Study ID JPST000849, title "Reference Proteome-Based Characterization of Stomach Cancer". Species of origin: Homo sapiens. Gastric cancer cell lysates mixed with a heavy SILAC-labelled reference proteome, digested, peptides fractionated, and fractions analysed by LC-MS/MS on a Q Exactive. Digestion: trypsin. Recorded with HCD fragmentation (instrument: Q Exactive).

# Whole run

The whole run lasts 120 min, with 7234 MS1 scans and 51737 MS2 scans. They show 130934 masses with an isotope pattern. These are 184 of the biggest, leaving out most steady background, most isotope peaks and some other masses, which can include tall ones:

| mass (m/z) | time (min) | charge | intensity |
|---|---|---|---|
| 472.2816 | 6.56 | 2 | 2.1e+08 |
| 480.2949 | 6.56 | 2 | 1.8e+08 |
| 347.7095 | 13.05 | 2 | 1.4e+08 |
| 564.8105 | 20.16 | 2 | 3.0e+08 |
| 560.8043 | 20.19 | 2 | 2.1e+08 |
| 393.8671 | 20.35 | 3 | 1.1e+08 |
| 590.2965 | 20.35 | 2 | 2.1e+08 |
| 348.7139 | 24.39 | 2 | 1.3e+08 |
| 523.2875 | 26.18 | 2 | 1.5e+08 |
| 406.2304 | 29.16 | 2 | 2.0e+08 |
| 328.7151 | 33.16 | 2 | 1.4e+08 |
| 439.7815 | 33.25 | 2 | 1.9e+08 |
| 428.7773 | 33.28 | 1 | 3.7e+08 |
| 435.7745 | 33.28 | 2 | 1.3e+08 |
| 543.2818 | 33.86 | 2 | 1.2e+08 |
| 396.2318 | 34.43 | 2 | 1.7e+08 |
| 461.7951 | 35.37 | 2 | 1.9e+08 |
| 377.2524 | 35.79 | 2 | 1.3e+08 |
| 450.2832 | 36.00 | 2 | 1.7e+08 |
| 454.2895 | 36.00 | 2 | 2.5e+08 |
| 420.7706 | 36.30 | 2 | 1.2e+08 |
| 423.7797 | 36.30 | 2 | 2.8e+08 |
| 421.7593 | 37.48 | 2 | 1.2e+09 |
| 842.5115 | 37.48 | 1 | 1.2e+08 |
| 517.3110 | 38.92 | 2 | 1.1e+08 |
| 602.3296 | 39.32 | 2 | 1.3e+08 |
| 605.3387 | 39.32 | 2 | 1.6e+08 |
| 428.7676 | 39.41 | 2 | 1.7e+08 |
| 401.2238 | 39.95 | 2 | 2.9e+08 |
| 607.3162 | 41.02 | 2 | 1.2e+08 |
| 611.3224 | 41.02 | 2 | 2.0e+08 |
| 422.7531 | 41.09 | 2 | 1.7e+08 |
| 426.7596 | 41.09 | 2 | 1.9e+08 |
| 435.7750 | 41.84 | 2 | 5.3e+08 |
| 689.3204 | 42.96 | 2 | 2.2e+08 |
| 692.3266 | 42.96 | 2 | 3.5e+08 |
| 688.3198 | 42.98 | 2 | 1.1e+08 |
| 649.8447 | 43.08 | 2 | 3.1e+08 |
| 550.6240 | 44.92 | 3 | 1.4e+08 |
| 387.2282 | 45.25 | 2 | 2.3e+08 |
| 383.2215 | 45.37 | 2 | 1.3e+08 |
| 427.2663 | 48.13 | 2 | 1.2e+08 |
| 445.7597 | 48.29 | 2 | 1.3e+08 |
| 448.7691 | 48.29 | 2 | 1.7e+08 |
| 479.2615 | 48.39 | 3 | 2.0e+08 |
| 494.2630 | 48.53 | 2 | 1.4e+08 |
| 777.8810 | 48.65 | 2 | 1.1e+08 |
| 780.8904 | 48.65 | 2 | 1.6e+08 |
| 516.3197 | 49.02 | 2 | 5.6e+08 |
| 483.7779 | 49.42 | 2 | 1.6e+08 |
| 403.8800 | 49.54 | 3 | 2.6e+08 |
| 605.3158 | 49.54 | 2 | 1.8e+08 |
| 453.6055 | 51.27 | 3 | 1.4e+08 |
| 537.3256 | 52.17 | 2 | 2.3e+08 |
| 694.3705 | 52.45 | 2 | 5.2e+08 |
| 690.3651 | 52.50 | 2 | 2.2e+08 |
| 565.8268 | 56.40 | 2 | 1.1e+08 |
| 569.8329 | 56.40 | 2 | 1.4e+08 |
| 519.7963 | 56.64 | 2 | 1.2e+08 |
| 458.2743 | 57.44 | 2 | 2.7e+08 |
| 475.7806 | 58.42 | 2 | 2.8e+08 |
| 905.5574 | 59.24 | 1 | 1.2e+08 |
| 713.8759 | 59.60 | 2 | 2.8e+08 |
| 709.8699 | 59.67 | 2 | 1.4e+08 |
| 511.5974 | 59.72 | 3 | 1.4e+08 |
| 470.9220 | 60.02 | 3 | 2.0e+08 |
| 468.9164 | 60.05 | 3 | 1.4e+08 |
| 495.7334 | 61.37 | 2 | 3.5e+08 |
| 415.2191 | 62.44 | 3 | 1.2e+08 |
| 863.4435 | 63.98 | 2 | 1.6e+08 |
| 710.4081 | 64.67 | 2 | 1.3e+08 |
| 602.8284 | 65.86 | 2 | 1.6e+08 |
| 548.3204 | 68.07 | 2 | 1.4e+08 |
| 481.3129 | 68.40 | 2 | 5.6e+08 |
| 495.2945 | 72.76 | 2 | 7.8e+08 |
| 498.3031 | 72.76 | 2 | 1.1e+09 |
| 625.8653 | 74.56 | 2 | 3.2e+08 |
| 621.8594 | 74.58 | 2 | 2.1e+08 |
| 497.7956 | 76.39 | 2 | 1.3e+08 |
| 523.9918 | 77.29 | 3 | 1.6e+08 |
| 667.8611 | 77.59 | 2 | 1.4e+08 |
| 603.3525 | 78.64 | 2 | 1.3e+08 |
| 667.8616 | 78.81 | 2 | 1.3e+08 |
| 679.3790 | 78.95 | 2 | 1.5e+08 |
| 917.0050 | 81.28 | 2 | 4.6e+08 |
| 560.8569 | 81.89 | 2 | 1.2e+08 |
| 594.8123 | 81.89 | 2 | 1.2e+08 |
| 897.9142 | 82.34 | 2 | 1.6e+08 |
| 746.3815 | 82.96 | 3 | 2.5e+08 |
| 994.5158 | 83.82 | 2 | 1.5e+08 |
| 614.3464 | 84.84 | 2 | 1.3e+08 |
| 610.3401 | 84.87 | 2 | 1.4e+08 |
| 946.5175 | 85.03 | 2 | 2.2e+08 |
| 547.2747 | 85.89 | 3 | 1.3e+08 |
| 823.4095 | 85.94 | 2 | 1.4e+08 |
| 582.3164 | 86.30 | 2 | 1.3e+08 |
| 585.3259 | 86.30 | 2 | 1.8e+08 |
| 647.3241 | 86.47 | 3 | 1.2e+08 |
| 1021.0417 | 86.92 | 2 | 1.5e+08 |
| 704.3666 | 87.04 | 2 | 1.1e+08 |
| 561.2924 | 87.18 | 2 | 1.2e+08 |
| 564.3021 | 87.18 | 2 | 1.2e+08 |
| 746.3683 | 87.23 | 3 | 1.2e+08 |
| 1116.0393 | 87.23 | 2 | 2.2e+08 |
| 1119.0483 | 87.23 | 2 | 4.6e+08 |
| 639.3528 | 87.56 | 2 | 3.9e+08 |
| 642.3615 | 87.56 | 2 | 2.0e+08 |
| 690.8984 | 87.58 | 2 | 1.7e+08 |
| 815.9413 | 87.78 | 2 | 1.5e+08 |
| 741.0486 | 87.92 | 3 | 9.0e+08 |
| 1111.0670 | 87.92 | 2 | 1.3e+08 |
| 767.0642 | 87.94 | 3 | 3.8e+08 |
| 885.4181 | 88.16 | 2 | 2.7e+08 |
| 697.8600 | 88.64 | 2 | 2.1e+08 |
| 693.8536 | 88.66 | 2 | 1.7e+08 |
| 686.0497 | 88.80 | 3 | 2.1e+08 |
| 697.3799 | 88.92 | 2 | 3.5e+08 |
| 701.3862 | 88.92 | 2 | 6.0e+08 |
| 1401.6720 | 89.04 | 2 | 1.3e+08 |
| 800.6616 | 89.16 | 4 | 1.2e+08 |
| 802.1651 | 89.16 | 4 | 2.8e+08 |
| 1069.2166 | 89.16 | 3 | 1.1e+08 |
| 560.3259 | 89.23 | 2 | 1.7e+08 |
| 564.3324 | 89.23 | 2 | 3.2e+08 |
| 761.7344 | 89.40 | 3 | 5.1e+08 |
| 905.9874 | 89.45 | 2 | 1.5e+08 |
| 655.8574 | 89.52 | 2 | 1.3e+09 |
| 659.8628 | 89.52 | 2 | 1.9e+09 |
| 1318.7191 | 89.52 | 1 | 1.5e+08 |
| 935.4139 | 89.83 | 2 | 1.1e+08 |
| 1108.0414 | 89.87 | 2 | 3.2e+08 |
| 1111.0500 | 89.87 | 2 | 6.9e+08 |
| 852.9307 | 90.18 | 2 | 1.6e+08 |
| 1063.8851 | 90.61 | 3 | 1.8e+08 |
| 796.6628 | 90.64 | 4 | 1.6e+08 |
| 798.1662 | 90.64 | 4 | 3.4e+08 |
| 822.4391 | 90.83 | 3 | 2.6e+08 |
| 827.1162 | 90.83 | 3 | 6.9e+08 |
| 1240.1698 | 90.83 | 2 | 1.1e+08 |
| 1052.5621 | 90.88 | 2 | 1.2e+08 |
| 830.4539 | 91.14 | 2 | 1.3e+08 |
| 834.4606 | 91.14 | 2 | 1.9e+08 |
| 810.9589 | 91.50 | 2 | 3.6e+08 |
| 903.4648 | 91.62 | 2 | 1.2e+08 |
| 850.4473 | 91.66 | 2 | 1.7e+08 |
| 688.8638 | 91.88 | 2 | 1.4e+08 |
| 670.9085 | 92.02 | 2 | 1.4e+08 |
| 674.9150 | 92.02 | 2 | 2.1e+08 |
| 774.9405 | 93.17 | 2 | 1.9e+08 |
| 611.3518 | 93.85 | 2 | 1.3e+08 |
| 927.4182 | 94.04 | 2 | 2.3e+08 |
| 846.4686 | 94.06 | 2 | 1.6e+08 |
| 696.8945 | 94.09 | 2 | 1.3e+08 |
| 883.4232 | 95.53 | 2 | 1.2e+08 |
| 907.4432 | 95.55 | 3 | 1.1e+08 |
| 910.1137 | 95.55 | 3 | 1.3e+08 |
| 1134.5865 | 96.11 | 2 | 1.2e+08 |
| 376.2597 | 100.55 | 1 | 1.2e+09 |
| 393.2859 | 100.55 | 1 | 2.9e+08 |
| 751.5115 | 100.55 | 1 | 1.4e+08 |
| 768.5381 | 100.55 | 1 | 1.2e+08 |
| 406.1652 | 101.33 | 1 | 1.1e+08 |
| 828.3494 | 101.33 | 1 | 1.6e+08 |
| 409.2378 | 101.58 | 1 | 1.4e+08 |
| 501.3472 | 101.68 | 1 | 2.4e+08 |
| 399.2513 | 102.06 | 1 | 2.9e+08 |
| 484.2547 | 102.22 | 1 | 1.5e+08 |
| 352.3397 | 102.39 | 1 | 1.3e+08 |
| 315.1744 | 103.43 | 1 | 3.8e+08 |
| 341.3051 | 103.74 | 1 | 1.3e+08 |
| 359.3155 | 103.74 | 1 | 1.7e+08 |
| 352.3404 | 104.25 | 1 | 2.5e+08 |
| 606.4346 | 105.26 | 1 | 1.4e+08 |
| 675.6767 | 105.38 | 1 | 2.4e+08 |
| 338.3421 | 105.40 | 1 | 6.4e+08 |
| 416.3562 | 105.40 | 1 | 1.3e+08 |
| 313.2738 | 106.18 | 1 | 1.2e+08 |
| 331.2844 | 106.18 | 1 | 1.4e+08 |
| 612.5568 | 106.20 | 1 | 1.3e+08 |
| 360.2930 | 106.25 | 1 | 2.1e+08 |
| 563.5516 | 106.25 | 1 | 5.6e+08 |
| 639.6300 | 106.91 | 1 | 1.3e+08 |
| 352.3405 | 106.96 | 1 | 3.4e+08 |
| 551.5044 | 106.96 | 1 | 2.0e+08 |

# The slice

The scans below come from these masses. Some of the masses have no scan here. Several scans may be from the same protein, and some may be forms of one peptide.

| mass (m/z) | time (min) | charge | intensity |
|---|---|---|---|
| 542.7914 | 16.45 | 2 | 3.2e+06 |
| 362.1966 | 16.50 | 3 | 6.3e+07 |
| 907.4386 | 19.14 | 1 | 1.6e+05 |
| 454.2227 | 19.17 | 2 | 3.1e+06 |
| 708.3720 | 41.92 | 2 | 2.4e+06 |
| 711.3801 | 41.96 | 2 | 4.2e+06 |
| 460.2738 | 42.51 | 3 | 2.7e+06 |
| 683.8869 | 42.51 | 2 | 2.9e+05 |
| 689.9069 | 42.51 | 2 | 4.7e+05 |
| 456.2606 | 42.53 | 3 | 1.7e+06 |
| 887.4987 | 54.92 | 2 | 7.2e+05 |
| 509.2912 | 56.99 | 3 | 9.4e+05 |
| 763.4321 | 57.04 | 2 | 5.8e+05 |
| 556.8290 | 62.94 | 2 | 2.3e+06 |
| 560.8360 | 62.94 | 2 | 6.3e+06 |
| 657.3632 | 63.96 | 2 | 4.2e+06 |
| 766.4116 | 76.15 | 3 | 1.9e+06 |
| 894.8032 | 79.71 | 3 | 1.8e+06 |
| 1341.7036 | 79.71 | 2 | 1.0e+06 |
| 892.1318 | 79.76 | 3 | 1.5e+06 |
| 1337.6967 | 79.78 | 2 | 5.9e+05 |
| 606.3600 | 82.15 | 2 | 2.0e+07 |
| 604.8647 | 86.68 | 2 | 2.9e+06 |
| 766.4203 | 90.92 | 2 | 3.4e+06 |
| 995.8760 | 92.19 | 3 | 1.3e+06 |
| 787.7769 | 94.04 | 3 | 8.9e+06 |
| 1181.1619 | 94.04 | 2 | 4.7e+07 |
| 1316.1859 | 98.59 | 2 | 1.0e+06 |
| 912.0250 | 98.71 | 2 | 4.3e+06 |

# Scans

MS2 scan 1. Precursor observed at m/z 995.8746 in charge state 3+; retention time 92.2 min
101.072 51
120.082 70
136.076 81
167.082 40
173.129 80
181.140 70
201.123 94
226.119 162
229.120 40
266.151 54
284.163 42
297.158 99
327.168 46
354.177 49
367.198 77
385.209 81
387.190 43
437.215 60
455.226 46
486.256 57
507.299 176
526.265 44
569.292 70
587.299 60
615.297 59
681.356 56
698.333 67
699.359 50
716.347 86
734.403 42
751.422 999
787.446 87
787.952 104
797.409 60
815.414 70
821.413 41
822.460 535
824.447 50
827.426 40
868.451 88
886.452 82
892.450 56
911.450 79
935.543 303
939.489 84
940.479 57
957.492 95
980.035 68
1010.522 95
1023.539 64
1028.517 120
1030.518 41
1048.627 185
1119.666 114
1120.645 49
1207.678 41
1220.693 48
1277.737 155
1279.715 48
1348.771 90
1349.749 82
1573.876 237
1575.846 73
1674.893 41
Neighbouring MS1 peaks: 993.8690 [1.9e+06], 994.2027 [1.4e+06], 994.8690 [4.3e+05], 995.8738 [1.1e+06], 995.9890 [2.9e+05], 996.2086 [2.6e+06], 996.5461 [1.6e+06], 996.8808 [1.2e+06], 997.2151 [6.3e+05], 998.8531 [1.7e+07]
Labelled peaks: 181.140 y1+; 507.299 y4+; 751.422 y6+; 822.460 y7+; 935.543 y8+; 1048.627 y9+; 1119.666 y10+; 1277.737 y12+; 1348.771 y13+; 1573.876 y15+; 787.446 y15++; 201.123 b2+; 587.299 b6+; 716.347 b7+; 815.414 b8+; 886.452 b9+; 957.492 b10+; 1028.517 b11+; 734.403 y6-NH3+; 569.292 b6-H2O+; 698.333 b7-H2O+; 797.409 b8-H2O+; 868.451 b9-H2O+; 939.489 b10-H2O+; 1010.522 b11-H2O+; 173.129 a2+; 226.119 internal PQ; 229.120 internal VE; 266.151 internal PSV-H2O; 284.163 internal PSV; 297.158 internal PQA; 327.168 internal TPQ; 354.177 internal PQAG; 385.209 internal PSVT; 387.190 internal ESGL; 455.226 internal PQAGT; 526.265 internal PQAGTA; 101.072 imm(Q); 120.082 imm(F); 787.952 y15++ M+1
Top hit: TVESGLEVAAAPSVTPQAGTALLAPFPTQR(+6)
Match probability: 99%
Next best: none found

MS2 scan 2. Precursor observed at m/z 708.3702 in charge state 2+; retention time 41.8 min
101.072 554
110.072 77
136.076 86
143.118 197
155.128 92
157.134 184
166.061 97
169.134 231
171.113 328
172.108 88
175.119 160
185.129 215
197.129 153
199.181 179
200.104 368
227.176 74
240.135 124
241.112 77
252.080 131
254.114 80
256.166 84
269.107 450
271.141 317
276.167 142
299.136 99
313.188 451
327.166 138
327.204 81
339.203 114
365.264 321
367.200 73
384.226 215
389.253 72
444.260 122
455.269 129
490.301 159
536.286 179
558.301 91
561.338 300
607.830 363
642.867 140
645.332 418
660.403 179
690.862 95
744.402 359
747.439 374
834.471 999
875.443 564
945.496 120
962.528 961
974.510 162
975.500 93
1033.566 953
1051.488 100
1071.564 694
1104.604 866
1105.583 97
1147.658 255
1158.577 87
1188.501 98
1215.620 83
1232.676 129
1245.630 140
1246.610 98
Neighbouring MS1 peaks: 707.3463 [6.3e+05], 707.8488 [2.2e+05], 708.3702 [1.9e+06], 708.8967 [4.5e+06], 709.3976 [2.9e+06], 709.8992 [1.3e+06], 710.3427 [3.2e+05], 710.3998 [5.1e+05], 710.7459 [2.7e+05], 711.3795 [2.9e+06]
Labelled peaks: 175.119 y1+; 276.167 y2+; 444.260 y4+; 558.301 y5+; 645.332 y6+; 744.402 y7+; 875.443 y8+; 974.510 y9+; 1071.564 y10+; 536.286 y10++; 1245.630 y12+; 171.113 b2+; 240.135 b3-H2O+; 327.166 b4-H2O+; 143.118 a2+; 299.136 internal SNP
Top hit: VASSPVMVSNPATR
Match probability: 99%
Next best: none found

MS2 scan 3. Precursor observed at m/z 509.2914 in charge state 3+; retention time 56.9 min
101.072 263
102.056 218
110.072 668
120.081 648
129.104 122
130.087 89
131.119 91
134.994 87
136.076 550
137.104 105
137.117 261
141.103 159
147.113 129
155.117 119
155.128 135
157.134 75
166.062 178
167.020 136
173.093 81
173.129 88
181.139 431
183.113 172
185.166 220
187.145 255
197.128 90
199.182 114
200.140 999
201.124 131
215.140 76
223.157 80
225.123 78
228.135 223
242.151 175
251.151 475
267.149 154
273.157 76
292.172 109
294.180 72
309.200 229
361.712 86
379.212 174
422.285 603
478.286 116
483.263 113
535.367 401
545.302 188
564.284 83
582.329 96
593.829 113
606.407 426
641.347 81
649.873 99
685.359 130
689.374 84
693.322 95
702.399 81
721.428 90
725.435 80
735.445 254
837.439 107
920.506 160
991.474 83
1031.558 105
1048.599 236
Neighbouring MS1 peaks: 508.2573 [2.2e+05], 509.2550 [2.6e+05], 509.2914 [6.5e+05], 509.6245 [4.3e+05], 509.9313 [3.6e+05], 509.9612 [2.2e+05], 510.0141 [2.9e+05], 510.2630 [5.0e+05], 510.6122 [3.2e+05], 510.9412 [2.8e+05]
Labelled peaks: 181.139 y1+; 309.200 y2+; 422.285 y3+; 535.367 y4+; 606.407 y5+; 735.445 y6+; 1048.599 y9+; 649.873 y11++; 228.135 b2+; 478.286 b4+; 292.172 y2-NH3+; 1031.558 y9-NH3+; 641.347 y11-NH3++; 200.140 a2+; 223.157 internal LH-CO; 242.151 internal LQ; 251.151 internal LH; 379.212 internal LHQ; 101.072 imm(Q); 102.056 imm(E); 110.072 imm(H)
Top hit: NILHQGQEAILQR(+6)
Match probability: 99%
Next best: none found

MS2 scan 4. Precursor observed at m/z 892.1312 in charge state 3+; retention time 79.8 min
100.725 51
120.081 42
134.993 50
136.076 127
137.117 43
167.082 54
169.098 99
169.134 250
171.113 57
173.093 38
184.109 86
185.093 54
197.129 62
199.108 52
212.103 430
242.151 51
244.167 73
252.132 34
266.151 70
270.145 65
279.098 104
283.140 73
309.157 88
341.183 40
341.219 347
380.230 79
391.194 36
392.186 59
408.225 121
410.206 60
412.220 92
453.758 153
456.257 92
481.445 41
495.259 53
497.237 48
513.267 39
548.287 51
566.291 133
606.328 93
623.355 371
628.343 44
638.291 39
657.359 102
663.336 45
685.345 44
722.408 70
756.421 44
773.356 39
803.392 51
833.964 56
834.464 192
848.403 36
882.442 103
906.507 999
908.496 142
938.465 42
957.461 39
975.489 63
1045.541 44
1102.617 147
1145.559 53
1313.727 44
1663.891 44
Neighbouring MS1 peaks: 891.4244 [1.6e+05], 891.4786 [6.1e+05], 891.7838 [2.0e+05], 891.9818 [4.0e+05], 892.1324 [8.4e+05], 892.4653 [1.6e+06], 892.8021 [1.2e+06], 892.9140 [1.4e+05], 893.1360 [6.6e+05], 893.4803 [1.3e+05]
Labelled peaks: 244.167 y2+; 341.219 y3+; 171.113 y3++; 623.355 y6+; 722.408 y7+; 906.507 y9+; 453.758 y9++; 1102.617 y11+; 1313.727 y13+; 657.359 y13++; 756.421 y15++; 279.098 b2+; 392.186 b3+; 803.392 b8+; 975.489 b10+; 606.328 y6-NH3+; 957.461 b10-H2O+; 1145.559 b12-H2O+; 167.082 internal SP-H2O; 169.098 internal PA; 169.134 internal PV-CO; 173.093 internal AT; 184.109 internal PN-CO; 185.093 internal SP; 197.129 internal PV; 199.108 internal PT; 212.103 internal PN; 270.145 internal PAT; 283.140 internal PAN; 309.157 internal PNP; 341.183 internal PATA; 408.225 internal PNPV; 410.206 internal PTPN; 412.220 internal PATAA; 513.267 internal PATAAT; 566.291 internal PSVPAN; 136.076 imm(Y)
Top hit: YDIPATAATATSPTPNPVPSVPANPPK
Match probability: 90%
Next best: none found

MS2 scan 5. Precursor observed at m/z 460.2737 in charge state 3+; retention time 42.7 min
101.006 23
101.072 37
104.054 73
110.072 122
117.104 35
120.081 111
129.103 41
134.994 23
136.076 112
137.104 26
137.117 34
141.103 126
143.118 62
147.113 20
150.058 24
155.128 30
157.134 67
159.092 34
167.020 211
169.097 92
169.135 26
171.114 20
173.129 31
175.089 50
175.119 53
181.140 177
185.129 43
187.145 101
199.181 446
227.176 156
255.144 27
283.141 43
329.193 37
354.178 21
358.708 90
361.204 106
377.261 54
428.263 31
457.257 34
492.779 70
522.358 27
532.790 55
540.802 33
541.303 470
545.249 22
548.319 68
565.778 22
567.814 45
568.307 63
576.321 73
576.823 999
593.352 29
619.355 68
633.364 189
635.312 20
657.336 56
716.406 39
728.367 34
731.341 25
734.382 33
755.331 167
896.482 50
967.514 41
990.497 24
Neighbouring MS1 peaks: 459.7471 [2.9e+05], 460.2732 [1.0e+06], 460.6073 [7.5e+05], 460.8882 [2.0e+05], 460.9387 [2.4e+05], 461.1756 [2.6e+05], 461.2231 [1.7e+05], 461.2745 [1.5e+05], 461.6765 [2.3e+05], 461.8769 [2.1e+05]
Labelled peaks: 181.140 y1+; 377.261 y3+; 457.257 y7++; 492.779 y8++; 541.303 y9++; 361.204 y9+++; 576.823 y10++; 633.364 y11++; 227.176 b2+; 522.358 y4-NH3+; 896.482 y7-NH3+; 967.514 y8-NH3+; 532.790 y9-NH3++; 567.814 y10-H2O++; 568.307 y10-NH3++; 199.181 a2+; 141.103 internal AP-CO; 157.134 internal IA-CO; 169.097 internal AP; 185.129 internal IA; 283.141 internal PAN; 354.178 internal APAN; 104.054 imm(M)
Top hit: IIAPANMER(+6)PVR(+6)
Match probability: 99%
Next best: none found

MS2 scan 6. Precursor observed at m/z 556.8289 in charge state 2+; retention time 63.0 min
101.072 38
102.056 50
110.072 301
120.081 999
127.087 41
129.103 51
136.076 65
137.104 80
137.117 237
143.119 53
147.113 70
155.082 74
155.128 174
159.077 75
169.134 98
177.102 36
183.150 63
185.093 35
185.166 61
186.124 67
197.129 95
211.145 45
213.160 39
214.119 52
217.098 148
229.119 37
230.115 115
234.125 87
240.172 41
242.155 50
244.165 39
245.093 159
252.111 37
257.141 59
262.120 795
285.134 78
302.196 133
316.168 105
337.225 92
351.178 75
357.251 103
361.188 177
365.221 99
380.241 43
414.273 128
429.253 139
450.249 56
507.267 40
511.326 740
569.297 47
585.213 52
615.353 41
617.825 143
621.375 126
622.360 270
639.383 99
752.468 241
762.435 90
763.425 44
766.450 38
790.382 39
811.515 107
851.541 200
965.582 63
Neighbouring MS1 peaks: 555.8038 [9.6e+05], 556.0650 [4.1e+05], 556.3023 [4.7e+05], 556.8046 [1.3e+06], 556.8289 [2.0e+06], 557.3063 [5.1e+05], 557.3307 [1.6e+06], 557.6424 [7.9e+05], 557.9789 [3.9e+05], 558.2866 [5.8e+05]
Labelled peaks: 147.113 y1+; 357.251 y3+; 414.273 y4+; 511.326 y5+; 639.383 y6+; 752.468 y7+; 851.541 y8+; 965.582 y9+; 262.120 b2+; 361.188 b3+; 129.103 y1-H2O+; 622.360 y6-NH3+; 245.093 b2-NH3+; 234.125 a2+; 127.087 internal PG-CO; 155.082 internal PG; 183.150 internal PI-CO; 185.166 internal VI-CO; 186.124 internal NV-CO; 211.145 internal PI; 213.160 internal VI; 214.119 internal NV; 365.221 internal PGPI; 101.072 imm(Q); 120.081 imm(F)
Top hit: FNVIQPGPIK
Match probability: 99%
Next best: none found

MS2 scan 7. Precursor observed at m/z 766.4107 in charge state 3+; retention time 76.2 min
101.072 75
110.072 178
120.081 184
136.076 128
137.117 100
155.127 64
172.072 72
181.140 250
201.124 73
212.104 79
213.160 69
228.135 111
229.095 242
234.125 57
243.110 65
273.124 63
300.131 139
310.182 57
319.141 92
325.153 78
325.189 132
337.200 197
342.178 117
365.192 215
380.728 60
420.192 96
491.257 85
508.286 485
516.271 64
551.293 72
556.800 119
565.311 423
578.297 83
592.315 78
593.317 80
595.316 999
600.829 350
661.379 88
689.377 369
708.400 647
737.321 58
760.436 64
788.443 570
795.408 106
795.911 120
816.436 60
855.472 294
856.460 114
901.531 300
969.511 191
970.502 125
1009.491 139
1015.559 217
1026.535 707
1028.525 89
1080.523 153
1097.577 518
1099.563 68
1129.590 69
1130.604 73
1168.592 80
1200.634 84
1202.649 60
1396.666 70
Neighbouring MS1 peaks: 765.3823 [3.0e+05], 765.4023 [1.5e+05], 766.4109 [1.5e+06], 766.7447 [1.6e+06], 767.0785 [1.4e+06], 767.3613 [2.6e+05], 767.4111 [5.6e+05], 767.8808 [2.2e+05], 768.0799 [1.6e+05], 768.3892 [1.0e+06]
Labelled peaks: 181.140 y1+; 310.182 y2+; 508.286 y4+; 595.316 y5+; 708.400 y6+; 855.472 y7+; 969.511 y8+; 1026.535 y9+; 1097.577 y10+; 1168.592 y11+; 1396.666 y13+; 1099.563 y21++; 228.135 b3+; 365.192 b4+; 689.377 b7+; 788.443 b8+; 901.531 b9+; 1015.559 b10+; 1129.590 b11+; 565.311 b11++; 1200.634 b12+; 600.829 b12++; 795.408 b16++; 491.257 y4-NH3+; 578.297 y5-NH3+; 1009.491 y9-NH3+; 1080.523 y10-NH3+; 795.911 y15-H2O++; 556.800 b11-NH3++; 592.315 b12-NH3++; 337.200 a4+; 661.379 a7+; 172.072 internal GN; 201.124 internal IS; 212.104 internal PN; 213.160 internal IV; 229.095 internal NN; 243.110 internal AGN; 300.131 internal NNA; 319.141 internal GNF; 325.189 internal PNI; 342.178 internal INN; 110.072 imm(H); 120.081 imm(F)
Top hit: VAGHPNIVINNAAGNFISPTER(+6)
Match probability: 99%
Next best: none found

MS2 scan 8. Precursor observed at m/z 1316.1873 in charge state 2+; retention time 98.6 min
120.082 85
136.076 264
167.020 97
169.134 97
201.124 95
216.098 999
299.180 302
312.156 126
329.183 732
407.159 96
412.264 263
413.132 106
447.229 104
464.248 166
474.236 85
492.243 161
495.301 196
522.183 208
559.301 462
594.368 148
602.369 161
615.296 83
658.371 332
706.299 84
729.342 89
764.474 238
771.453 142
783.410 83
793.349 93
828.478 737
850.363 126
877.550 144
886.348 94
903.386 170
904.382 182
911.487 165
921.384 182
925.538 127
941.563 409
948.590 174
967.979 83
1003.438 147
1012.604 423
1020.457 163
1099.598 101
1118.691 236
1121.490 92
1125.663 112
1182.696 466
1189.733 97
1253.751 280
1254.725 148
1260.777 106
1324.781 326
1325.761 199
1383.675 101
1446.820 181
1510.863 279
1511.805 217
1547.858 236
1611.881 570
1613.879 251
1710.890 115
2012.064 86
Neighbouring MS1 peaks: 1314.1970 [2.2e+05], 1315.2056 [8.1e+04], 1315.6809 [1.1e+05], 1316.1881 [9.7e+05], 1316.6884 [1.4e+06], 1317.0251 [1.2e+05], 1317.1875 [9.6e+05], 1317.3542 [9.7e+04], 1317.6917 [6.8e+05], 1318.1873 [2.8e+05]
Labelled peaks: 299.180 y3+; 412.264 y4+; 559.301 y5+; 658.371 y6+; 771.453 y7+; 828.478 y8+; 941.563 y9+; 1012.604 y10+; 1125.663 y11+; 1182.696 y12+; 1253.751 y13+; 1324.781 y14+; 1510.863 y16+; 1611.881 y17+; 2012.064 y21+; 216.098 b2+; 329.183 b3+; 492.243 b4+; 850.363 b7+; 921.384 b8+; 1020.457 b9+; 1121.490 b10+; 495.301 y5-CH4SO+; 594.368 y6-CH4SO+; 764.474 y8-CH4SO+; 1260.777 y14-CH4SO+; 312.156 b3-NH3+; 474.236 b4-H2O+; 903.386 b8-H2O+; 904.382 b8-NH3+; 1003.438 b9-NH3+; 464.248 a4+; 201.124 internal VT; 407.159 internal YQD; 522.183 internal YQDD; 136.076 imm(Y)
Top hit: TNLYQDDAVTGEAAGLALGLVM(ox)LGSK(+8)
Match probability: 90%
Next best: none found

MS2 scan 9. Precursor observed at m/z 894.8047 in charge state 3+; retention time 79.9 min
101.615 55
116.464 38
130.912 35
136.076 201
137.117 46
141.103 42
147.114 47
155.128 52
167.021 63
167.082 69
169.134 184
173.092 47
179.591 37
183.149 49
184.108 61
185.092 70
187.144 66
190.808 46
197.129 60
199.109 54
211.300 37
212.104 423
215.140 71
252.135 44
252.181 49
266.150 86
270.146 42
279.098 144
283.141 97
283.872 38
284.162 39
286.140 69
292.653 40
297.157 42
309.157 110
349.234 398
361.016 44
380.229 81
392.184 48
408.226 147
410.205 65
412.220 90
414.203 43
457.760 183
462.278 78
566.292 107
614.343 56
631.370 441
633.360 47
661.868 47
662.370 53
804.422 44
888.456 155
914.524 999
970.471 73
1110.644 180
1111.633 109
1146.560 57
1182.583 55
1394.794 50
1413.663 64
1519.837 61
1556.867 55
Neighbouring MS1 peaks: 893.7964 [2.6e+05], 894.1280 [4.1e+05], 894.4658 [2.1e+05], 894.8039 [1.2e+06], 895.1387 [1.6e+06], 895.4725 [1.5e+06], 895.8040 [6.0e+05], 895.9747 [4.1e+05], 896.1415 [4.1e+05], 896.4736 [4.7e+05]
Against scan 4, the neutral mass is about 8.02 Da heavier. Recurring here: scan 4's b2+ and b3+. Moved by the same mass, divided by the ion's charge: scan 4's y2+ to 252.181, y3+ to 349.234, y6+ to 631.370, y9+ to 914.524, y9++ to 457.760.
Labelled peaks: 155.128 y1+; 252.181 y2+; 349.234 y3+; 631.370 y6+; 914.524 y9+; 457.760 y9++; 1110.644 y11+; 1519.837 y15+; 279.098 b2+; 392.184 b3+; 137.117 y1-H2O+; 614.343 y6-NH3+; 167.082 internal SP-H2O; 169.134 internal PV-CO; 173.092 internal AT; 184.108 internal PN-CO; 185.092 internal SP; 197.129 internal PV; 199.109 internal PT; 212.104 internal PN; 252.135 internal PAT-H2O; 266.150 internal VPS-H2O; 270.146 internal PAT; 283.141 internal PAN; 284.162 internal VPS; 286.140 internal TSP; 309.157 internal PNP; 408.226 internal PNPV; 410.205 internal PTPN; 412.220 internal PATAA; 566.292 internal PSVPAN; 136.076 imm(Y)
Top hit: YDIPATAATATSPTPNPVPSVPANPPK(+8)
Match probability: 90%
Next best: none found

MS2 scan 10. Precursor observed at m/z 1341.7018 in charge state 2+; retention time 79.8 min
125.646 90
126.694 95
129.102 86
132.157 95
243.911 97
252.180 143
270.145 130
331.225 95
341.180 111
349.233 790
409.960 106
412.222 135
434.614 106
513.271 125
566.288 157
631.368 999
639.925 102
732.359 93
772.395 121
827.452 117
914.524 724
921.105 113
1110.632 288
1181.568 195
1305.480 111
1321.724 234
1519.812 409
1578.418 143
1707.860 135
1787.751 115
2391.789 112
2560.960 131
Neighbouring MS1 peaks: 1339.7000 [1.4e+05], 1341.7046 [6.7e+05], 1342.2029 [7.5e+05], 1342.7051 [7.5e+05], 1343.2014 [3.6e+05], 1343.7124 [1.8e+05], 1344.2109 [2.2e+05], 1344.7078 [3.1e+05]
Same neutral mass as scan 9, at another charge and at about the same time. The peaks in common include that scan's y2+, y3+, y6+, y9+, y11+ and y15+.
Labelled peaks: 252.180 y2+; 349.233 y3+; 631.368 y6+; 914.524 y9+; 1110.632 y11+; 1321.724 y13+; 1519.812 y15+; 732.359 b7+; 331.225 y3-H2O+; 270.145 internal PAT; 341.180 internal PATA; 412.222 internal PATAA; 513.271 internal PATAAT
Top hit: YDIPATAATATSPTPNPVPSVPANPPK(+8)
Match probability: 90%
Next best: none found

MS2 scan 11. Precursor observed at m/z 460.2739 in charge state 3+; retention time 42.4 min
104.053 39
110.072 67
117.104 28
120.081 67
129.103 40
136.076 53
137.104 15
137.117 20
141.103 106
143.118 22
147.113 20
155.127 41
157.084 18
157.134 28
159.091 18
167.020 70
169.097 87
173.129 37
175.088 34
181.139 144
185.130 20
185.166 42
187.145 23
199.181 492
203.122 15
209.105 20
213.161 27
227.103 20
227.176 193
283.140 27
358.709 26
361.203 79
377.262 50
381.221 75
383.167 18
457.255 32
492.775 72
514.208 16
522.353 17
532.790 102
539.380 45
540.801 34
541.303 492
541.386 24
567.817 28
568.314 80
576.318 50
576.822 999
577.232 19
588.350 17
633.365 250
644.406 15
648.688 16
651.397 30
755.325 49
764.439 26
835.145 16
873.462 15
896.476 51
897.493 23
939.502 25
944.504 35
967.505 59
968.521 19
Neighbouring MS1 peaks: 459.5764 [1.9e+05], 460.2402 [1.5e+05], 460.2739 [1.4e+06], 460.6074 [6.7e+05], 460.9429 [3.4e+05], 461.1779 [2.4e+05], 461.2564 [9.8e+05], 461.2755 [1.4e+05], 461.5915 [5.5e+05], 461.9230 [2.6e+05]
The same precursor as scan 5 and at about the same time. Shared peaks include scan 5's y1+, y3+, y7++, y8++, y9++, y9+++, y10++ and y11++.
Labelled peaks: 181.139 y1+; 377.262 y3+; 539.380 y4+; 457.255 y7++; 492.775 y8++; 541.303 y9++; 361.203 y9+++; 576.822 y10++; 633.365 y11++; 227.176 b2+; 522.353 y4-NH3+; 651.397 y5-NH3+; 896.476 y7-NH3+; 532.790 y9-NH3++; 567.817 y10-H2O++; 568.314 y10-NH3++; 199.181 a2+; 141.103 internal AP-CO; 157.134 internal IA-CO; 169.097 internal AP; 185.130 internal IA; 283.140 internal PAN; 104.053 imm(M)
Top hit: IIAPANMER(+6)PVR(+6)
Match probability: 99%
Next best: none found

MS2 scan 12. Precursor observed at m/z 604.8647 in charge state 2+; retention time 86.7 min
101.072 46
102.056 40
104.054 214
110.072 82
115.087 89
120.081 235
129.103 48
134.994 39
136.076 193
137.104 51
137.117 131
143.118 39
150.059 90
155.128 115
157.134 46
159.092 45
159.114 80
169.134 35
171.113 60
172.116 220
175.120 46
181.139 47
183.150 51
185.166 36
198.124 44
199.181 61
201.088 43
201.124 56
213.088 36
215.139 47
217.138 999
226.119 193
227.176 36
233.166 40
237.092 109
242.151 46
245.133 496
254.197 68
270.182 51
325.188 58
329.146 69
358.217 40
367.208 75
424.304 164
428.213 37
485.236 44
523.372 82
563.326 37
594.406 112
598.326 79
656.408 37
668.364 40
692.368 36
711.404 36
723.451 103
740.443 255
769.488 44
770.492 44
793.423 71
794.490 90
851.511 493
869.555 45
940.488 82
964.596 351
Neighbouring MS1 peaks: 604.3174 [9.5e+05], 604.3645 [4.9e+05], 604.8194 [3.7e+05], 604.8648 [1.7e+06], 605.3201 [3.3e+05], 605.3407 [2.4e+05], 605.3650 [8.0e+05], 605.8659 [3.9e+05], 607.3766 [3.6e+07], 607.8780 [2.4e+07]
Labelled peaks: 155.128 y1+; 254.197 y2+; 424.304 y4+; 523.372 y5+; 594.406 y6+; 723.451 y7+; 794.490 y8+; 851.511 y9+; 964.596 y10+; 245.133 b2+; 358.217 b3+; 137.117 y1-H2O+; 217.138 a2+; 143.118 internal LG-CO; 171.113 internal LG; 199.181 internal LL-CO; 201.088 internal AE; 227.176 internal LL; 242.151 internal LGA; 270.182 internal VGL; 329.146 internal GAEA; 102.056 imm(E); 104.054 imm(M)
Top hit: MLLGAEAVGLVK(+8)
Match probability: 99%
Next best: none found

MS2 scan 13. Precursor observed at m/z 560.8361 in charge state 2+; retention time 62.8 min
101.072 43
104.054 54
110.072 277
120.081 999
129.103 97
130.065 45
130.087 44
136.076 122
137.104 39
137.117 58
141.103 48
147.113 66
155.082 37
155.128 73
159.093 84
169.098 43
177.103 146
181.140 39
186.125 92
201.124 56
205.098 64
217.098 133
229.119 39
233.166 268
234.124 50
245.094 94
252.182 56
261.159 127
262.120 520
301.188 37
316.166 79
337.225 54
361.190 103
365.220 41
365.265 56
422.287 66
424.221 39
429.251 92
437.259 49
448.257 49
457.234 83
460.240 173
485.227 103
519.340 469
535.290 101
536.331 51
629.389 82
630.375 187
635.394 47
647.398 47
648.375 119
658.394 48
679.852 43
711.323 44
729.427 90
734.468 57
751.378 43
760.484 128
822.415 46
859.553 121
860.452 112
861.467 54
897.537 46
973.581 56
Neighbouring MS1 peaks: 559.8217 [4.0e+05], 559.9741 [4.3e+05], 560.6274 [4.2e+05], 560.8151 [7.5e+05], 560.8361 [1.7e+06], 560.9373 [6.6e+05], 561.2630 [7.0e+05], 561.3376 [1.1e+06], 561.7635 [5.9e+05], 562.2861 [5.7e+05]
Compared with scan 6, this peptide measures about 8.01 Da heavier. Recurring here: that scan's b2+ and b3+. Moved by the same mass: that scan's y1+ to 155.128, y3+ to 365.265, y4+ to 422.287, y5+ to 519.340, y6+ to 647.398.
Labelled peaks: 155.128 y1+; 365.265 y3+; 422.287 y4+; 519.340 y5+; 647.398 y6+; 760.484 y7+; 859.553 y8+; 262.120 b2+; 361.190 b3+; 137.117 y1-H2O+; 630.375 y6-NH3+; 245.094 b2-NH3+; 234.124 a2+; 155.082 internal PG; 365.220 internal PGPI; 101.072 imm(Q); 120.081 imm(F)
Top hit: FNVIQPGPIK(+8)
Match probability: 99%
Next best: none found

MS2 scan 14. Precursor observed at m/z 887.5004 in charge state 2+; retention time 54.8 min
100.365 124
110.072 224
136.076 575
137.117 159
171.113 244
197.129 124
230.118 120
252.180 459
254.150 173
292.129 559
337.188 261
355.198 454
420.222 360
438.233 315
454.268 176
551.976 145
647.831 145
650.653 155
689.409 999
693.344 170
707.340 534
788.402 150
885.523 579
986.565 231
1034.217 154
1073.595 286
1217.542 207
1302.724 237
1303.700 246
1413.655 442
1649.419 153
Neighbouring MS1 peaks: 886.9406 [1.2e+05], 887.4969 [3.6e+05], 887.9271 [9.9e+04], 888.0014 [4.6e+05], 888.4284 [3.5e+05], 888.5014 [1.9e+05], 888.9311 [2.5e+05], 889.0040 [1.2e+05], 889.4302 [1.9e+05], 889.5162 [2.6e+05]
Labelled peaks: 252.180 y2+; 689.409 y7+; 885.523 y9+; 986.565 y10+; 1073.595 y11+; 1302.724 y13+; 171.113 b2+; 788.402 b8+; 137.117 y1-H2O+; 254.150 b3-H2O+; 355.198 b4-H2O+; 454.268 b5-H2O+; 197.129 internal PV; 438.233 internal PGPSV
Top hit: AVTTVTQSTPVPGPSVPK(+8)
Match probability: 90%
Next best: none found

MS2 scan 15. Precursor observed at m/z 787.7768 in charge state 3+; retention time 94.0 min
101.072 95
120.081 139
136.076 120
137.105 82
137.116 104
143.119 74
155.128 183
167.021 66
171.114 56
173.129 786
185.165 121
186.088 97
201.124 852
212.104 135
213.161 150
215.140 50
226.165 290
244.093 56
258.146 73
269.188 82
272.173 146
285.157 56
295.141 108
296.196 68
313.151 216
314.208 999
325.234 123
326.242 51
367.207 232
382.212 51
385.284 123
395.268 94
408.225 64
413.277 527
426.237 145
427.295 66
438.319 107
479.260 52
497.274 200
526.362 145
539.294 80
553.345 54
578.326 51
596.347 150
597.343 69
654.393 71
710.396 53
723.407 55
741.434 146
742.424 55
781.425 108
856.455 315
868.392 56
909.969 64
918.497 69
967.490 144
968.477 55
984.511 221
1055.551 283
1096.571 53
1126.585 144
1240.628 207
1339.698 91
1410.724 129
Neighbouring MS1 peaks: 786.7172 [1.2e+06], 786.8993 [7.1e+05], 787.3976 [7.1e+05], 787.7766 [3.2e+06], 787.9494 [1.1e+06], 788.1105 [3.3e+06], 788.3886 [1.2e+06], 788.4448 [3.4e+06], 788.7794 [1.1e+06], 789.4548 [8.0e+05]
Labelled peaks: 155.128 y1+; 226.165 y2+; 325.234 y3+; 438.319 y4+; 553.345 y5+; 654.393 y6+; 856.455 y8+; 984.511 y9+; 1055.551 y10+; 1126.585 y11+; 1240.628 y12+; 1339.698 y13+; 1410.724 y14+; 201.124 b2+; 314.208 b3+; 413.277 b4+; 526.362 b5+; 137.116 y1-H2O+; 967.490 y9-NH3+; 909.969 y18-NH3++; 296.196 b3-H2O+; 395.268 b4-H2O+; 173.129 a2+; 385.284 a4+; 143.119 internal AV-CO; 171.114 internal AV; 185.165 internal LV-CO; 186.088 internal NA; 212.104 internal PN; 213.161 internal LV; 215.140 internal TL; 244.093 internal QD; 285.157 internal AVN; 295.141 internal PNT-H2O; 313.151 internal PNT; 426.237 internal IPNT; 497.274 internal PNTLA; 101.072 imm(Q)
Top hit: SLLVIPNTLAVNAAQDSTDLVAK(+8)
Match probability: 99%
Next best: none found

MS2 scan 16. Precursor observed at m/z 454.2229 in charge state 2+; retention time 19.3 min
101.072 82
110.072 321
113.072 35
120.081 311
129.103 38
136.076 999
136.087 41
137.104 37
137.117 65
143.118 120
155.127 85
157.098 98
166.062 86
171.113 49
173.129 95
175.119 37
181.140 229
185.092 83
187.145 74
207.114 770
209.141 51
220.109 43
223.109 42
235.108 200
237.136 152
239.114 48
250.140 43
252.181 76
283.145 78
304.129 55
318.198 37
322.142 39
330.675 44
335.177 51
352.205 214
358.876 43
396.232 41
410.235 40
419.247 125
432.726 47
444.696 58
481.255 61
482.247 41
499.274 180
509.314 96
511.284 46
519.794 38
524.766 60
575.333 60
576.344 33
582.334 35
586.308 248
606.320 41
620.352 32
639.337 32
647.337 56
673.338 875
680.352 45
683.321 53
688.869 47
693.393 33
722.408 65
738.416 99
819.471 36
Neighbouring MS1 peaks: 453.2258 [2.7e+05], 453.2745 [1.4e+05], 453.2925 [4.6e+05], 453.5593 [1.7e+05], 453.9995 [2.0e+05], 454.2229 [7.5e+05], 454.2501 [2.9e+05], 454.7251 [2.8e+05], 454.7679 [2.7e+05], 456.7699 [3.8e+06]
Labelled peaks: 181.140 y1+; 352.205 y4+; 499.274 y5+; 250.140 y5++; 586.308 y6+; 673.338 y7+; 235.108 b2+; 322.142 b3+; 335.177 y4-NH3+; 482.247 y5-NH3+; 304.129 b3-H2O+; 207.114 a2+; 120.081 imm(F); 136.076 imm(Y)
Top hit: AYSSFGGGR(+6)
Match probability: 99%
Next best: none found

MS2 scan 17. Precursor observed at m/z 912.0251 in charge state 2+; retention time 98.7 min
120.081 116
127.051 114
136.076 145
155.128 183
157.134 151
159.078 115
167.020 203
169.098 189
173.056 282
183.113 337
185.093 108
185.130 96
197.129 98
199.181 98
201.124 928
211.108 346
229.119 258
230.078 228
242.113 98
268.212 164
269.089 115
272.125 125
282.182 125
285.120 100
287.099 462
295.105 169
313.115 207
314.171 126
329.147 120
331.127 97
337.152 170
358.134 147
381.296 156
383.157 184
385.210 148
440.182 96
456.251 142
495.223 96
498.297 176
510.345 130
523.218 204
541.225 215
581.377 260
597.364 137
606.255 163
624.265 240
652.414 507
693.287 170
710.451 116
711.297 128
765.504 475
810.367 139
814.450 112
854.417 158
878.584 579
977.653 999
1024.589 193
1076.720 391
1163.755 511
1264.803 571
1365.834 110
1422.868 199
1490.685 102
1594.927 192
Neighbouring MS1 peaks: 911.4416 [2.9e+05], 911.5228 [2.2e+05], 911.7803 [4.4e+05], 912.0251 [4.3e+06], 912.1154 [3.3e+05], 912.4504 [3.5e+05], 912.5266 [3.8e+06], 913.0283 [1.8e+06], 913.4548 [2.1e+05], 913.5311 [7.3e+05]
Labelled peaks: 155.128 y1+; 268.212 y2+; 381.296 y3+; 581.377 y5+; 652.414 y6+; 765.504 y7+; 878.584 y8+; 977.653 y9+; 1076.720 y10+; 1163.755 y11+; 1264.803 y12+; 1422.868 y14+; 1594.927 y16+; 229.119 b2+; 211.108 b2-H2O+; 383.157 b4-H2O+; 440.182 b5-H2O+; 541.225 b6-H2O+; 201.124 a2+; 157.134 internal IA-CO; 159.078 internal GT; 173.056 internal GD; 185.130 internal IA; 230.078 internal GDG; 272.125 internal VGD; 314.171 internal AEL; 329.147 internal VGDG; 331.127 internal GDGT; 385.210 internal IAAE
Top hit: EVGDGTTSVVIIAAELLK(+8)
Match probability: 90%
Next best: none found

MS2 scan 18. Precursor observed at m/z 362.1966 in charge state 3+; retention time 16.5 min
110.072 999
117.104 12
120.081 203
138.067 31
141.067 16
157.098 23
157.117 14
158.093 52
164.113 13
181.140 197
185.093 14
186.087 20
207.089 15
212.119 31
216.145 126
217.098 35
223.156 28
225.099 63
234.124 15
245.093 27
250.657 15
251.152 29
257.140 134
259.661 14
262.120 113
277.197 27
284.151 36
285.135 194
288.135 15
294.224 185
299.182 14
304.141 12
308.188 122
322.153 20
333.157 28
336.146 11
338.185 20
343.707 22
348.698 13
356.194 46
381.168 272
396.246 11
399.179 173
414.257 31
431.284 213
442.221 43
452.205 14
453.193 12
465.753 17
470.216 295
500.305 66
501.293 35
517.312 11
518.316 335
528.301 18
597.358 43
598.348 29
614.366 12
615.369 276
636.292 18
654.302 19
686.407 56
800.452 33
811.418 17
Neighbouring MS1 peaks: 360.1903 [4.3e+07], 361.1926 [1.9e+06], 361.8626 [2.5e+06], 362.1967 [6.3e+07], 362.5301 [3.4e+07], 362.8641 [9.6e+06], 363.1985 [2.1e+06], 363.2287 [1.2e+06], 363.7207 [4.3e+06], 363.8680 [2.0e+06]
Labelled peaks: 181.140 y1+; 294.224 y2+; 431.284 y3+; 216.145 y3++; 518.316 y4+; 259.661 y4++; 615.369 y5+; 308.188 y5++; 686.407 y6+; 343.707 y6++; 800.452 y7+; 285.135 b2+; 399.179 b3+; 470.216 b4+; 654.302 b6+; 164.113 y1-NH3+; 277.197 y2-NH3+; 414.257 y3-NH3+; 500.305 y4-H2O+; 501.293 y4-NH3+; 250.657 y4-H2O++; 251.152 y4-NH3++; 597.358 y5-H2O+; 598.348 y5-NH3+; 299.182 y5-H2O++; 465.753 y8-NH3++; 381.168 b3-H2O+; 452.205 b4-H2O+; 453.193 b4-NH3+; 636.292 b6-H2O+; 257.140 a2+; 442.221 a4+; 356.194 p-H2O+++; 157.098 internal PS-CO; 158.093 internal NA-CO; 185.093 internal PS; 186.087 internal NA; 207.089 internal SH-H2O; 225.099 internal SH; 234.124 internal FN-CO; 262.120 internal FN; 304.141 internal PSH-H2O; 322.153 internal PSH; 333.157 internal FNA; 338.185 internal SHI; 110.072 imm(H); 120.081 imm(F)
Top hit: HFNAPSHIR(+6)
Match probability: 99%
Next best: none found

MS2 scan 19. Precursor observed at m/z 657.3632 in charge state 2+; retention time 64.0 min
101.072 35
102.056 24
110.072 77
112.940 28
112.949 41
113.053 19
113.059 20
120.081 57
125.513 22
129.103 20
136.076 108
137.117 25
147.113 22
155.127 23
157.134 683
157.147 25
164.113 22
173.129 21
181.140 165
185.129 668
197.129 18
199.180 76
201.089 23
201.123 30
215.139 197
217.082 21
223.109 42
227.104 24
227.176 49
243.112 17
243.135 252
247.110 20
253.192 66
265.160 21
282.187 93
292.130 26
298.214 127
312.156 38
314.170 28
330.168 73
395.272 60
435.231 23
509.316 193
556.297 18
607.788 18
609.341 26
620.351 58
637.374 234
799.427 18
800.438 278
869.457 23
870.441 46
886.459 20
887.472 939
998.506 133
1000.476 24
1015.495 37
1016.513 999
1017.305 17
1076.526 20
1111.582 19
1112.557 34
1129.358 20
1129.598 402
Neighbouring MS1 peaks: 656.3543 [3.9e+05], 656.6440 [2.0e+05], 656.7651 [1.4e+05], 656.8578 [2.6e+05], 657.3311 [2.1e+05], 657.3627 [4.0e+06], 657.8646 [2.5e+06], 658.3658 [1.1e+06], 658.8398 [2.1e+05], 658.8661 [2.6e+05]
Labelled peaks: 181.140 y1+; 282.187 y2+; 395.272 y3+; 509.316 y4+; 637.374 y5+; 800.438 y6+; 887.472 y7+; 1016.513 y8+; 1129.598 y9+; 185.129 b2+; 298.214 b3+; 164.113 y1-NH3+; 265.160 y2-NH3+; 620.351 y5-NH3+; 869.457 y7-H2O+; 870.441 y7-NH3+; 435.231 y7-H2O++; 998.506 y8-H2O+; 1111.582 y9-H2O+; 556.297 y9-H2O++; 157.134 a2+; 197.129 internal LT-H2O; 199.180 internal LI-CO; 215.139 internal LT; 217.082 internal ES; 227.176 internal LI; 243.112 internal QN; 243.135 internal IE; 292.130 internal YQ; 312.156 internal IES-H2O; 330.168 internal IES; 101.072 imm(Q); 102.056 imm(E); 136.076 imm(Y)
Top hit: ALIESYQNLTR(+6)
Match probability: 99%
Next best: none found

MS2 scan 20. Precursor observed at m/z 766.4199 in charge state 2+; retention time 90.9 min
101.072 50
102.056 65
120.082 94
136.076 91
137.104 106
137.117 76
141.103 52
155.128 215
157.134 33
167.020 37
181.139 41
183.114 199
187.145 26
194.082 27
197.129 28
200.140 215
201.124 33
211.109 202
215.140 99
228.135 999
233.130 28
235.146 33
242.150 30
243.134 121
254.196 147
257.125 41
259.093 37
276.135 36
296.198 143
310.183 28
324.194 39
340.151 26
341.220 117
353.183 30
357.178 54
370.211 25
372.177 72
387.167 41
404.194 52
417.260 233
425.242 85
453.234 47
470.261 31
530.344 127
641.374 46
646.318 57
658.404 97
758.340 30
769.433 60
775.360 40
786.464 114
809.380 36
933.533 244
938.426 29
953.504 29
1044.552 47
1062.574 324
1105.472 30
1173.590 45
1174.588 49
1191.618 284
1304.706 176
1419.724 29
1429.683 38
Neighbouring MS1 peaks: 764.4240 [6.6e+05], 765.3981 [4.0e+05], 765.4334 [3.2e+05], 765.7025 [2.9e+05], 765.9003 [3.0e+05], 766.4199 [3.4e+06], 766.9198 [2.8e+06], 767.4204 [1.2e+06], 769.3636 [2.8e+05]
Labelled peaks: 155.128 y1+; 254.196 y2+; 417.260 y3+; 530.344 y4+; 658.404 y5+; 786.464 y6+; 933.533 y7+; 1062.574 y8+; 1191.618 y9+; 1304.706 y10+; 228.135 b2+; 341.220 b3+; 470.261 b4+; 137.117 y1-H2O+; 641.374 y5-NH3+; 769.433 y6-NH3+; 1174.588 y9-NH3+; 211.109 b2-NH3+; 324.194 b3-NH3+; 453.234 b4-NH3+; 200.140 a2+; 215.140 internal LE-CO; 242.150 internal QL; 243.134 internal LE; 257.125 internal QQ; 259.093 internal EE; 276.135 internal FQ; 357.178 internal NLE; 370.211 internal QQL; 372.177 internal LEE; 404.194 internal FQQ; 101.072 imm(Q); 102.056 imm(E); 120.082 imm(F); 136.076 imm(Y)
Top hit: LNLEEFQQLYVK(+8)
Match probability: 99%
Next best: none found

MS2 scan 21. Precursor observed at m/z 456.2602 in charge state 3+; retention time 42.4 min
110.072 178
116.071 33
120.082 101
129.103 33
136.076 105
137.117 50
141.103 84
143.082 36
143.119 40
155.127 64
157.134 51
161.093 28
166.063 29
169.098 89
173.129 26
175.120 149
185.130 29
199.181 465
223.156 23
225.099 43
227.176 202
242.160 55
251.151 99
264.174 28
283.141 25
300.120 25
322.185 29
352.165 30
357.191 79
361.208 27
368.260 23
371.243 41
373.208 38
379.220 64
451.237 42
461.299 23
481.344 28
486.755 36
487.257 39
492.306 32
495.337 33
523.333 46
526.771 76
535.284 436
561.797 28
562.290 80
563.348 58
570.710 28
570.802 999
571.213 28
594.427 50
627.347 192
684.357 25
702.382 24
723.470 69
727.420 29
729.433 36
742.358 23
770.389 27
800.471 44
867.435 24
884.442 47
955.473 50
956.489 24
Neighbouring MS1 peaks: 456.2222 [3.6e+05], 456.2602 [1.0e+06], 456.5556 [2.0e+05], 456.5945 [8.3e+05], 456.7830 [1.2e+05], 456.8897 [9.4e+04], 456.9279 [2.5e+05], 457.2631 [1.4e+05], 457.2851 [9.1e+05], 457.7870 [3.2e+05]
Against scan 5, the neutral mass is about 12.04 Da lighter. Recurring here: that scan's b2+. Shifted by that mass, divided by the ion's charge: that scan's y7++ to 451.237, y8++ to 486.755, y9++ to 535.284, y9+++ to 357.191, y10++ to 570.802.
Labelled peaks: 175.120 y1+; 371.243 y3+; 264.174 y4++; 451.237 y7++; 486.755 y8++; 535.284 y9++; 357.191 y9+++; 570.802 y10++; 627.347 y11++; 227.176 b2+; 770.389 y6-NH3+; 884.442 y7-NH3+; 955.473 y8-NH3+; 526.771 y9-NH3++; 561.797 y10-H2O++; 562.290 y10-NH3++; 199.181 a2+; 141.103 internal AP-CO; 157.134 internal IA-CO; 169.098 internal AP; 185.130 internal IA; 283.141 internal PAN; 487.257 y8++ M+1
Top hit: IIAPANMERPVR
Match probability: 99%
Next best: none found

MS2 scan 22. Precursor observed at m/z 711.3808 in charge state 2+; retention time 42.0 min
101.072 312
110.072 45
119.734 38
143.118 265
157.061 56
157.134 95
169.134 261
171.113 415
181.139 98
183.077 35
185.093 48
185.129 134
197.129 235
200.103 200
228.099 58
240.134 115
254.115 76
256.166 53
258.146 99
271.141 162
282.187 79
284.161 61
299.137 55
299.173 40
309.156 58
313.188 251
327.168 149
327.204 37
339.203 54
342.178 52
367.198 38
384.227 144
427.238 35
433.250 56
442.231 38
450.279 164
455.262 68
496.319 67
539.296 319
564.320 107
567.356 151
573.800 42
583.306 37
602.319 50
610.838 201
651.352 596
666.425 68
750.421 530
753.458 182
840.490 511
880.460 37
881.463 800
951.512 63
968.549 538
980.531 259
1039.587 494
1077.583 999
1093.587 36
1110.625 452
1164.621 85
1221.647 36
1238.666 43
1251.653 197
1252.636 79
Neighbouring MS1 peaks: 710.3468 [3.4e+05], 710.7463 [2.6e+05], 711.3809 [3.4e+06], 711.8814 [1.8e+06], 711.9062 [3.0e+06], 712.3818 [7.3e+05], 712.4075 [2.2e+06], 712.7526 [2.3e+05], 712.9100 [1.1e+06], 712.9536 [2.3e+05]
Compared with scan 2, this peptide measures about 6.02 Da heavier. Shared peaks include that scan's b2+. Moved by the same mass: that scan's y1+ to 181.139, y2+ to 282.187, y4+ to 450.279, y5+ to 564.320, y6+ to 651.352.
Labelled peaks: 181.139 y1+; 282.187 y2+; 450.279 y4+; 564.320 y5+; 651.352 y6+; 750.421 y7+; 881.463 y8+; 980.531 y9+; 1077.583 y10+; 539.296 y10++; 1164.621 y11+; 1251.653 y12+; 171.113 b2+; 258.146 b3+; 442.231 b5+; 433.250 y4-NH3+; 367.198 y7-NH3++; 240.134 b3-H2O+; 327.168 b4-H2O+; 143.118 a2+; 169.134 internal PV-CO; 185.093 internal SP; 197.129 internal PV; 284.161 internal SPV; 299.137 internal SNP; 427.238 internal PVMV
Top hit: VASSPVMVSNPATR(+6)
Match probability: 99%
Next best: none found

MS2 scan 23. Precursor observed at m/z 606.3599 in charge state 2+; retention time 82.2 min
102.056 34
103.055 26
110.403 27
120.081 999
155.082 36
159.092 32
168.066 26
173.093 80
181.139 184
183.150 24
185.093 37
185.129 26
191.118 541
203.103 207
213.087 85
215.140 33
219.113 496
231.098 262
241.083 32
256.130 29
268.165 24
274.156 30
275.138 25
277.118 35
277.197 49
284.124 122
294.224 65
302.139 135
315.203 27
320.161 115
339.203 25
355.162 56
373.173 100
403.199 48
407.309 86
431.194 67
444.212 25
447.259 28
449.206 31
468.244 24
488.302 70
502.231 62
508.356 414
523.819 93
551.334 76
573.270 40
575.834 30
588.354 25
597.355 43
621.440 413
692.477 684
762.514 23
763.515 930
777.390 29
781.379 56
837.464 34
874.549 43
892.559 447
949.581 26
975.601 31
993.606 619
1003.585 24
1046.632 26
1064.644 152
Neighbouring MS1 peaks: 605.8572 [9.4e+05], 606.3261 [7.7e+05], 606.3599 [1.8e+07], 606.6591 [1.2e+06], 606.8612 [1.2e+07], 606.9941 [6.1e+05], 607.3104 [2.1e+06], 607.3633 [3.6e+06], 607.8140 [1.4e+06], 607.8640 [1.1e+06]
Labelled peaks: 181.139 y1+; 294.224 y2+; 407.309 y3+; 508.356 y4+; 621.440 y5+; 692.477 y6+; 763.515 y7+; 892.559 y8+; 993.606 y9+; 1064.644 y10+; 219.113 b2+; 320.161 b3+; 449.206 b4+; 277.197 y2-NH3+; 874.549 y8-H2O+; 975.601 y9-H2O+; 488.302 y9-H2O++; 1046.632 y10-H2O+; 523.819 y10-H2O++; 431.194 b4-H2O+; 502.231 b5-H2O+; 573.270 b6-H2O+; 191.118 a2+; 597.355 p-H2O++; 155.082 internal AT-H2O; 173.093 internal AT; 185.129 internal AI; 203.103 internal TE-CO; 213.087 internal TE-H2O; 215.140 internal IT; 231.098 internal TE; 373.173 internal ATEA; 102.056 imm(E); 120.081 imm(F)
Top hit: FATEAAITILR(+6)
Match probability: 99%
Next best: none found

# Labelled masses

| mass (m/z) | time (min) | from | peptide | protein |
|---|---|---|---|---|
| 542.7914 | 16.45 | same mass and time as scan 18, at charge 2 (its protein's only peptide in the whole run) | HFNAPSHIR(+6) | RPL26 (rests on one peptide) |
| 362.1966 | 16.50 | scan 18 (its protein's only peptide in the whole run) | HFNAPSHIR(+6) | RPL26 (rests on one peptide) |
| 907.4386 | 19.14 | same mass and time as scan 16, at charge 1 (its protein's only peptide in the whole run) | AYSSFGGGR(+6) | EIF4H (rests on one peptide) |
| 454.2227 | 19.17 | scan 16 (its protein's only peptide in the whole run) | AYSSFGGGR(+6) | EIF4H (rests on one peptide) |
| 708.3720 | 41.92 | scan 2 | VASSPVMVSNPATR | HCFC1 |
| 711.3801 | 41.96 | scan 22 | VASSPVMVSNPATR(+6) | HCFC1 |
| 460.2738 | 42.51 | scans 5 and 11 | IIAPANMER(+6)PVR(+6) | ABI1 |
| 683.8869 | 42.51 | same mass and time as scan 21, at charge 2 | IIAPANMERPVR | ABI1 |
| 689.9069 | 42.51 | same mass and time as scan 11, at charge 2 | IIAPANMER(+6)PVR(+6) | ABI1 |
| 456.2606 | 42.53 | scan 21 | IIAPANMERPVR | ABI1 |
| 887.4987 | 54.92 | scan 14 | AVTTVTQSTPVPGPSVPK(+8) | a variant or close relative of HCFC1 |
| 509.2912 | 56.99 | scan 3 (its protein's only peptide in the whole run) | NILHQGQEAILQR(+6) | DCPS (rests on one peptide) |
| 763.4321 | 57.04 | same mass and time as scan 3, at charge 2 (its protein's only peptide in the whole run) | NILHQGQEAILQR(+6) | DCPS (rests on one peptide) |
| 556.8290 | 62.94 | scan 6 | FNVIQPGPIK | DECR1 |
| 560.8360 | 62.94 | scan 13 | FNVIQPGPIK(+8) | DECR1 |
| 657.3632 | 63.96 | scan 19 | ALIESYQNLTR(+6) | ABI1 |
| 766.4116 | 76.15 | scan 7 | VAGHPNIVINNAAGNFISPTER(+6) | DECR1 |
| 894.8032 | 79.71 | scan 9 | YDIPATAATATSPTPNPVPSVPANPPK(+8) | HCFC1 |
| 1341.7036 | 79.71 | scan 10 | YDIPATAATATSPTPNPVPSVPANPPK(+8) | HCFC1 |
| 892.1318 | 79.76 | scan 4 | YDIPATAATATSPTPNPVPSVPANPPK | HCFC1 |
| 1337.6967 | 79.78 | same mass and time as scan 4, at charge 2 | YDIPATAATATSPTPNPVPSVPANPPK | HCFC1 |
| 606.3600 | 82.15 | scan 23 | FATEAAITILR(+6) | TCP1 |
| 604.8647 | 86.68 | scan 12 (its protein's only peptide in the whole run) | MLLGAEAVGLVK(+8) | ANO10 (rests on one peptide) |
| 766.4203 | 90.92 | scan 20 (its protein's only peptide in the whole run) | LNLEEFQQLYVK(+8) | VSNL1 (rests on one peptide) |
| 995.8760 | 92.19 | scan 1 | TVESGLEVAAAPSVTPQAGTALLAPFPTQR(+6) | HCFC1 |
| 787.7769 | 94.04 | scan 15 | SLLVIPNTLAVNAAQDSTDLVAK(+8) | TCP1 |
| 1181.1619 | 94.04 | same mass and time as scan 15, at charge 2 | SLLVIPNTLAVNAAQDSTDLVAK(+8) | TCP1 |
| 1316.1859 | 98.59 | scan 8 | TNLYQDDAVTGEAAGLALGLVM(ox)LGSK(+8) | PSMD1 |
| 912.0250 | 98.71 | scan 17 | EVGDGTTSVVIIAAELLK(+8) | TCP1 |

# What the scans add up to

- Scans 1, 2, 4, 9, 10, 14 and 22: 4 peptides of Host cell factor 1 (HCFC1, P51610) or of its close relatives.
- Scans 5, 11, 19 and 21: 2 peptides of Abl interactor 1 (ABI1, Q8IZP0). These scans cover residues 18-28 and 124-135 of its 508 residues.
- Scans 6, 7 and 13: 2 peptides of 2,4-dienoyl-CoA reductase [(3E)-enoyl-CoA-producing], mitochondrial (DECR1, Q16698). These scans cover residues 134-155 and 235-244 of its 335 residues.
- Scans 15, 17 and 23: 3 peptides of T-complex protein 1 subunit alpha (TCP1, P17987). These scans cover residues 85-102, 444-466 and 516-526 of its 556 residues.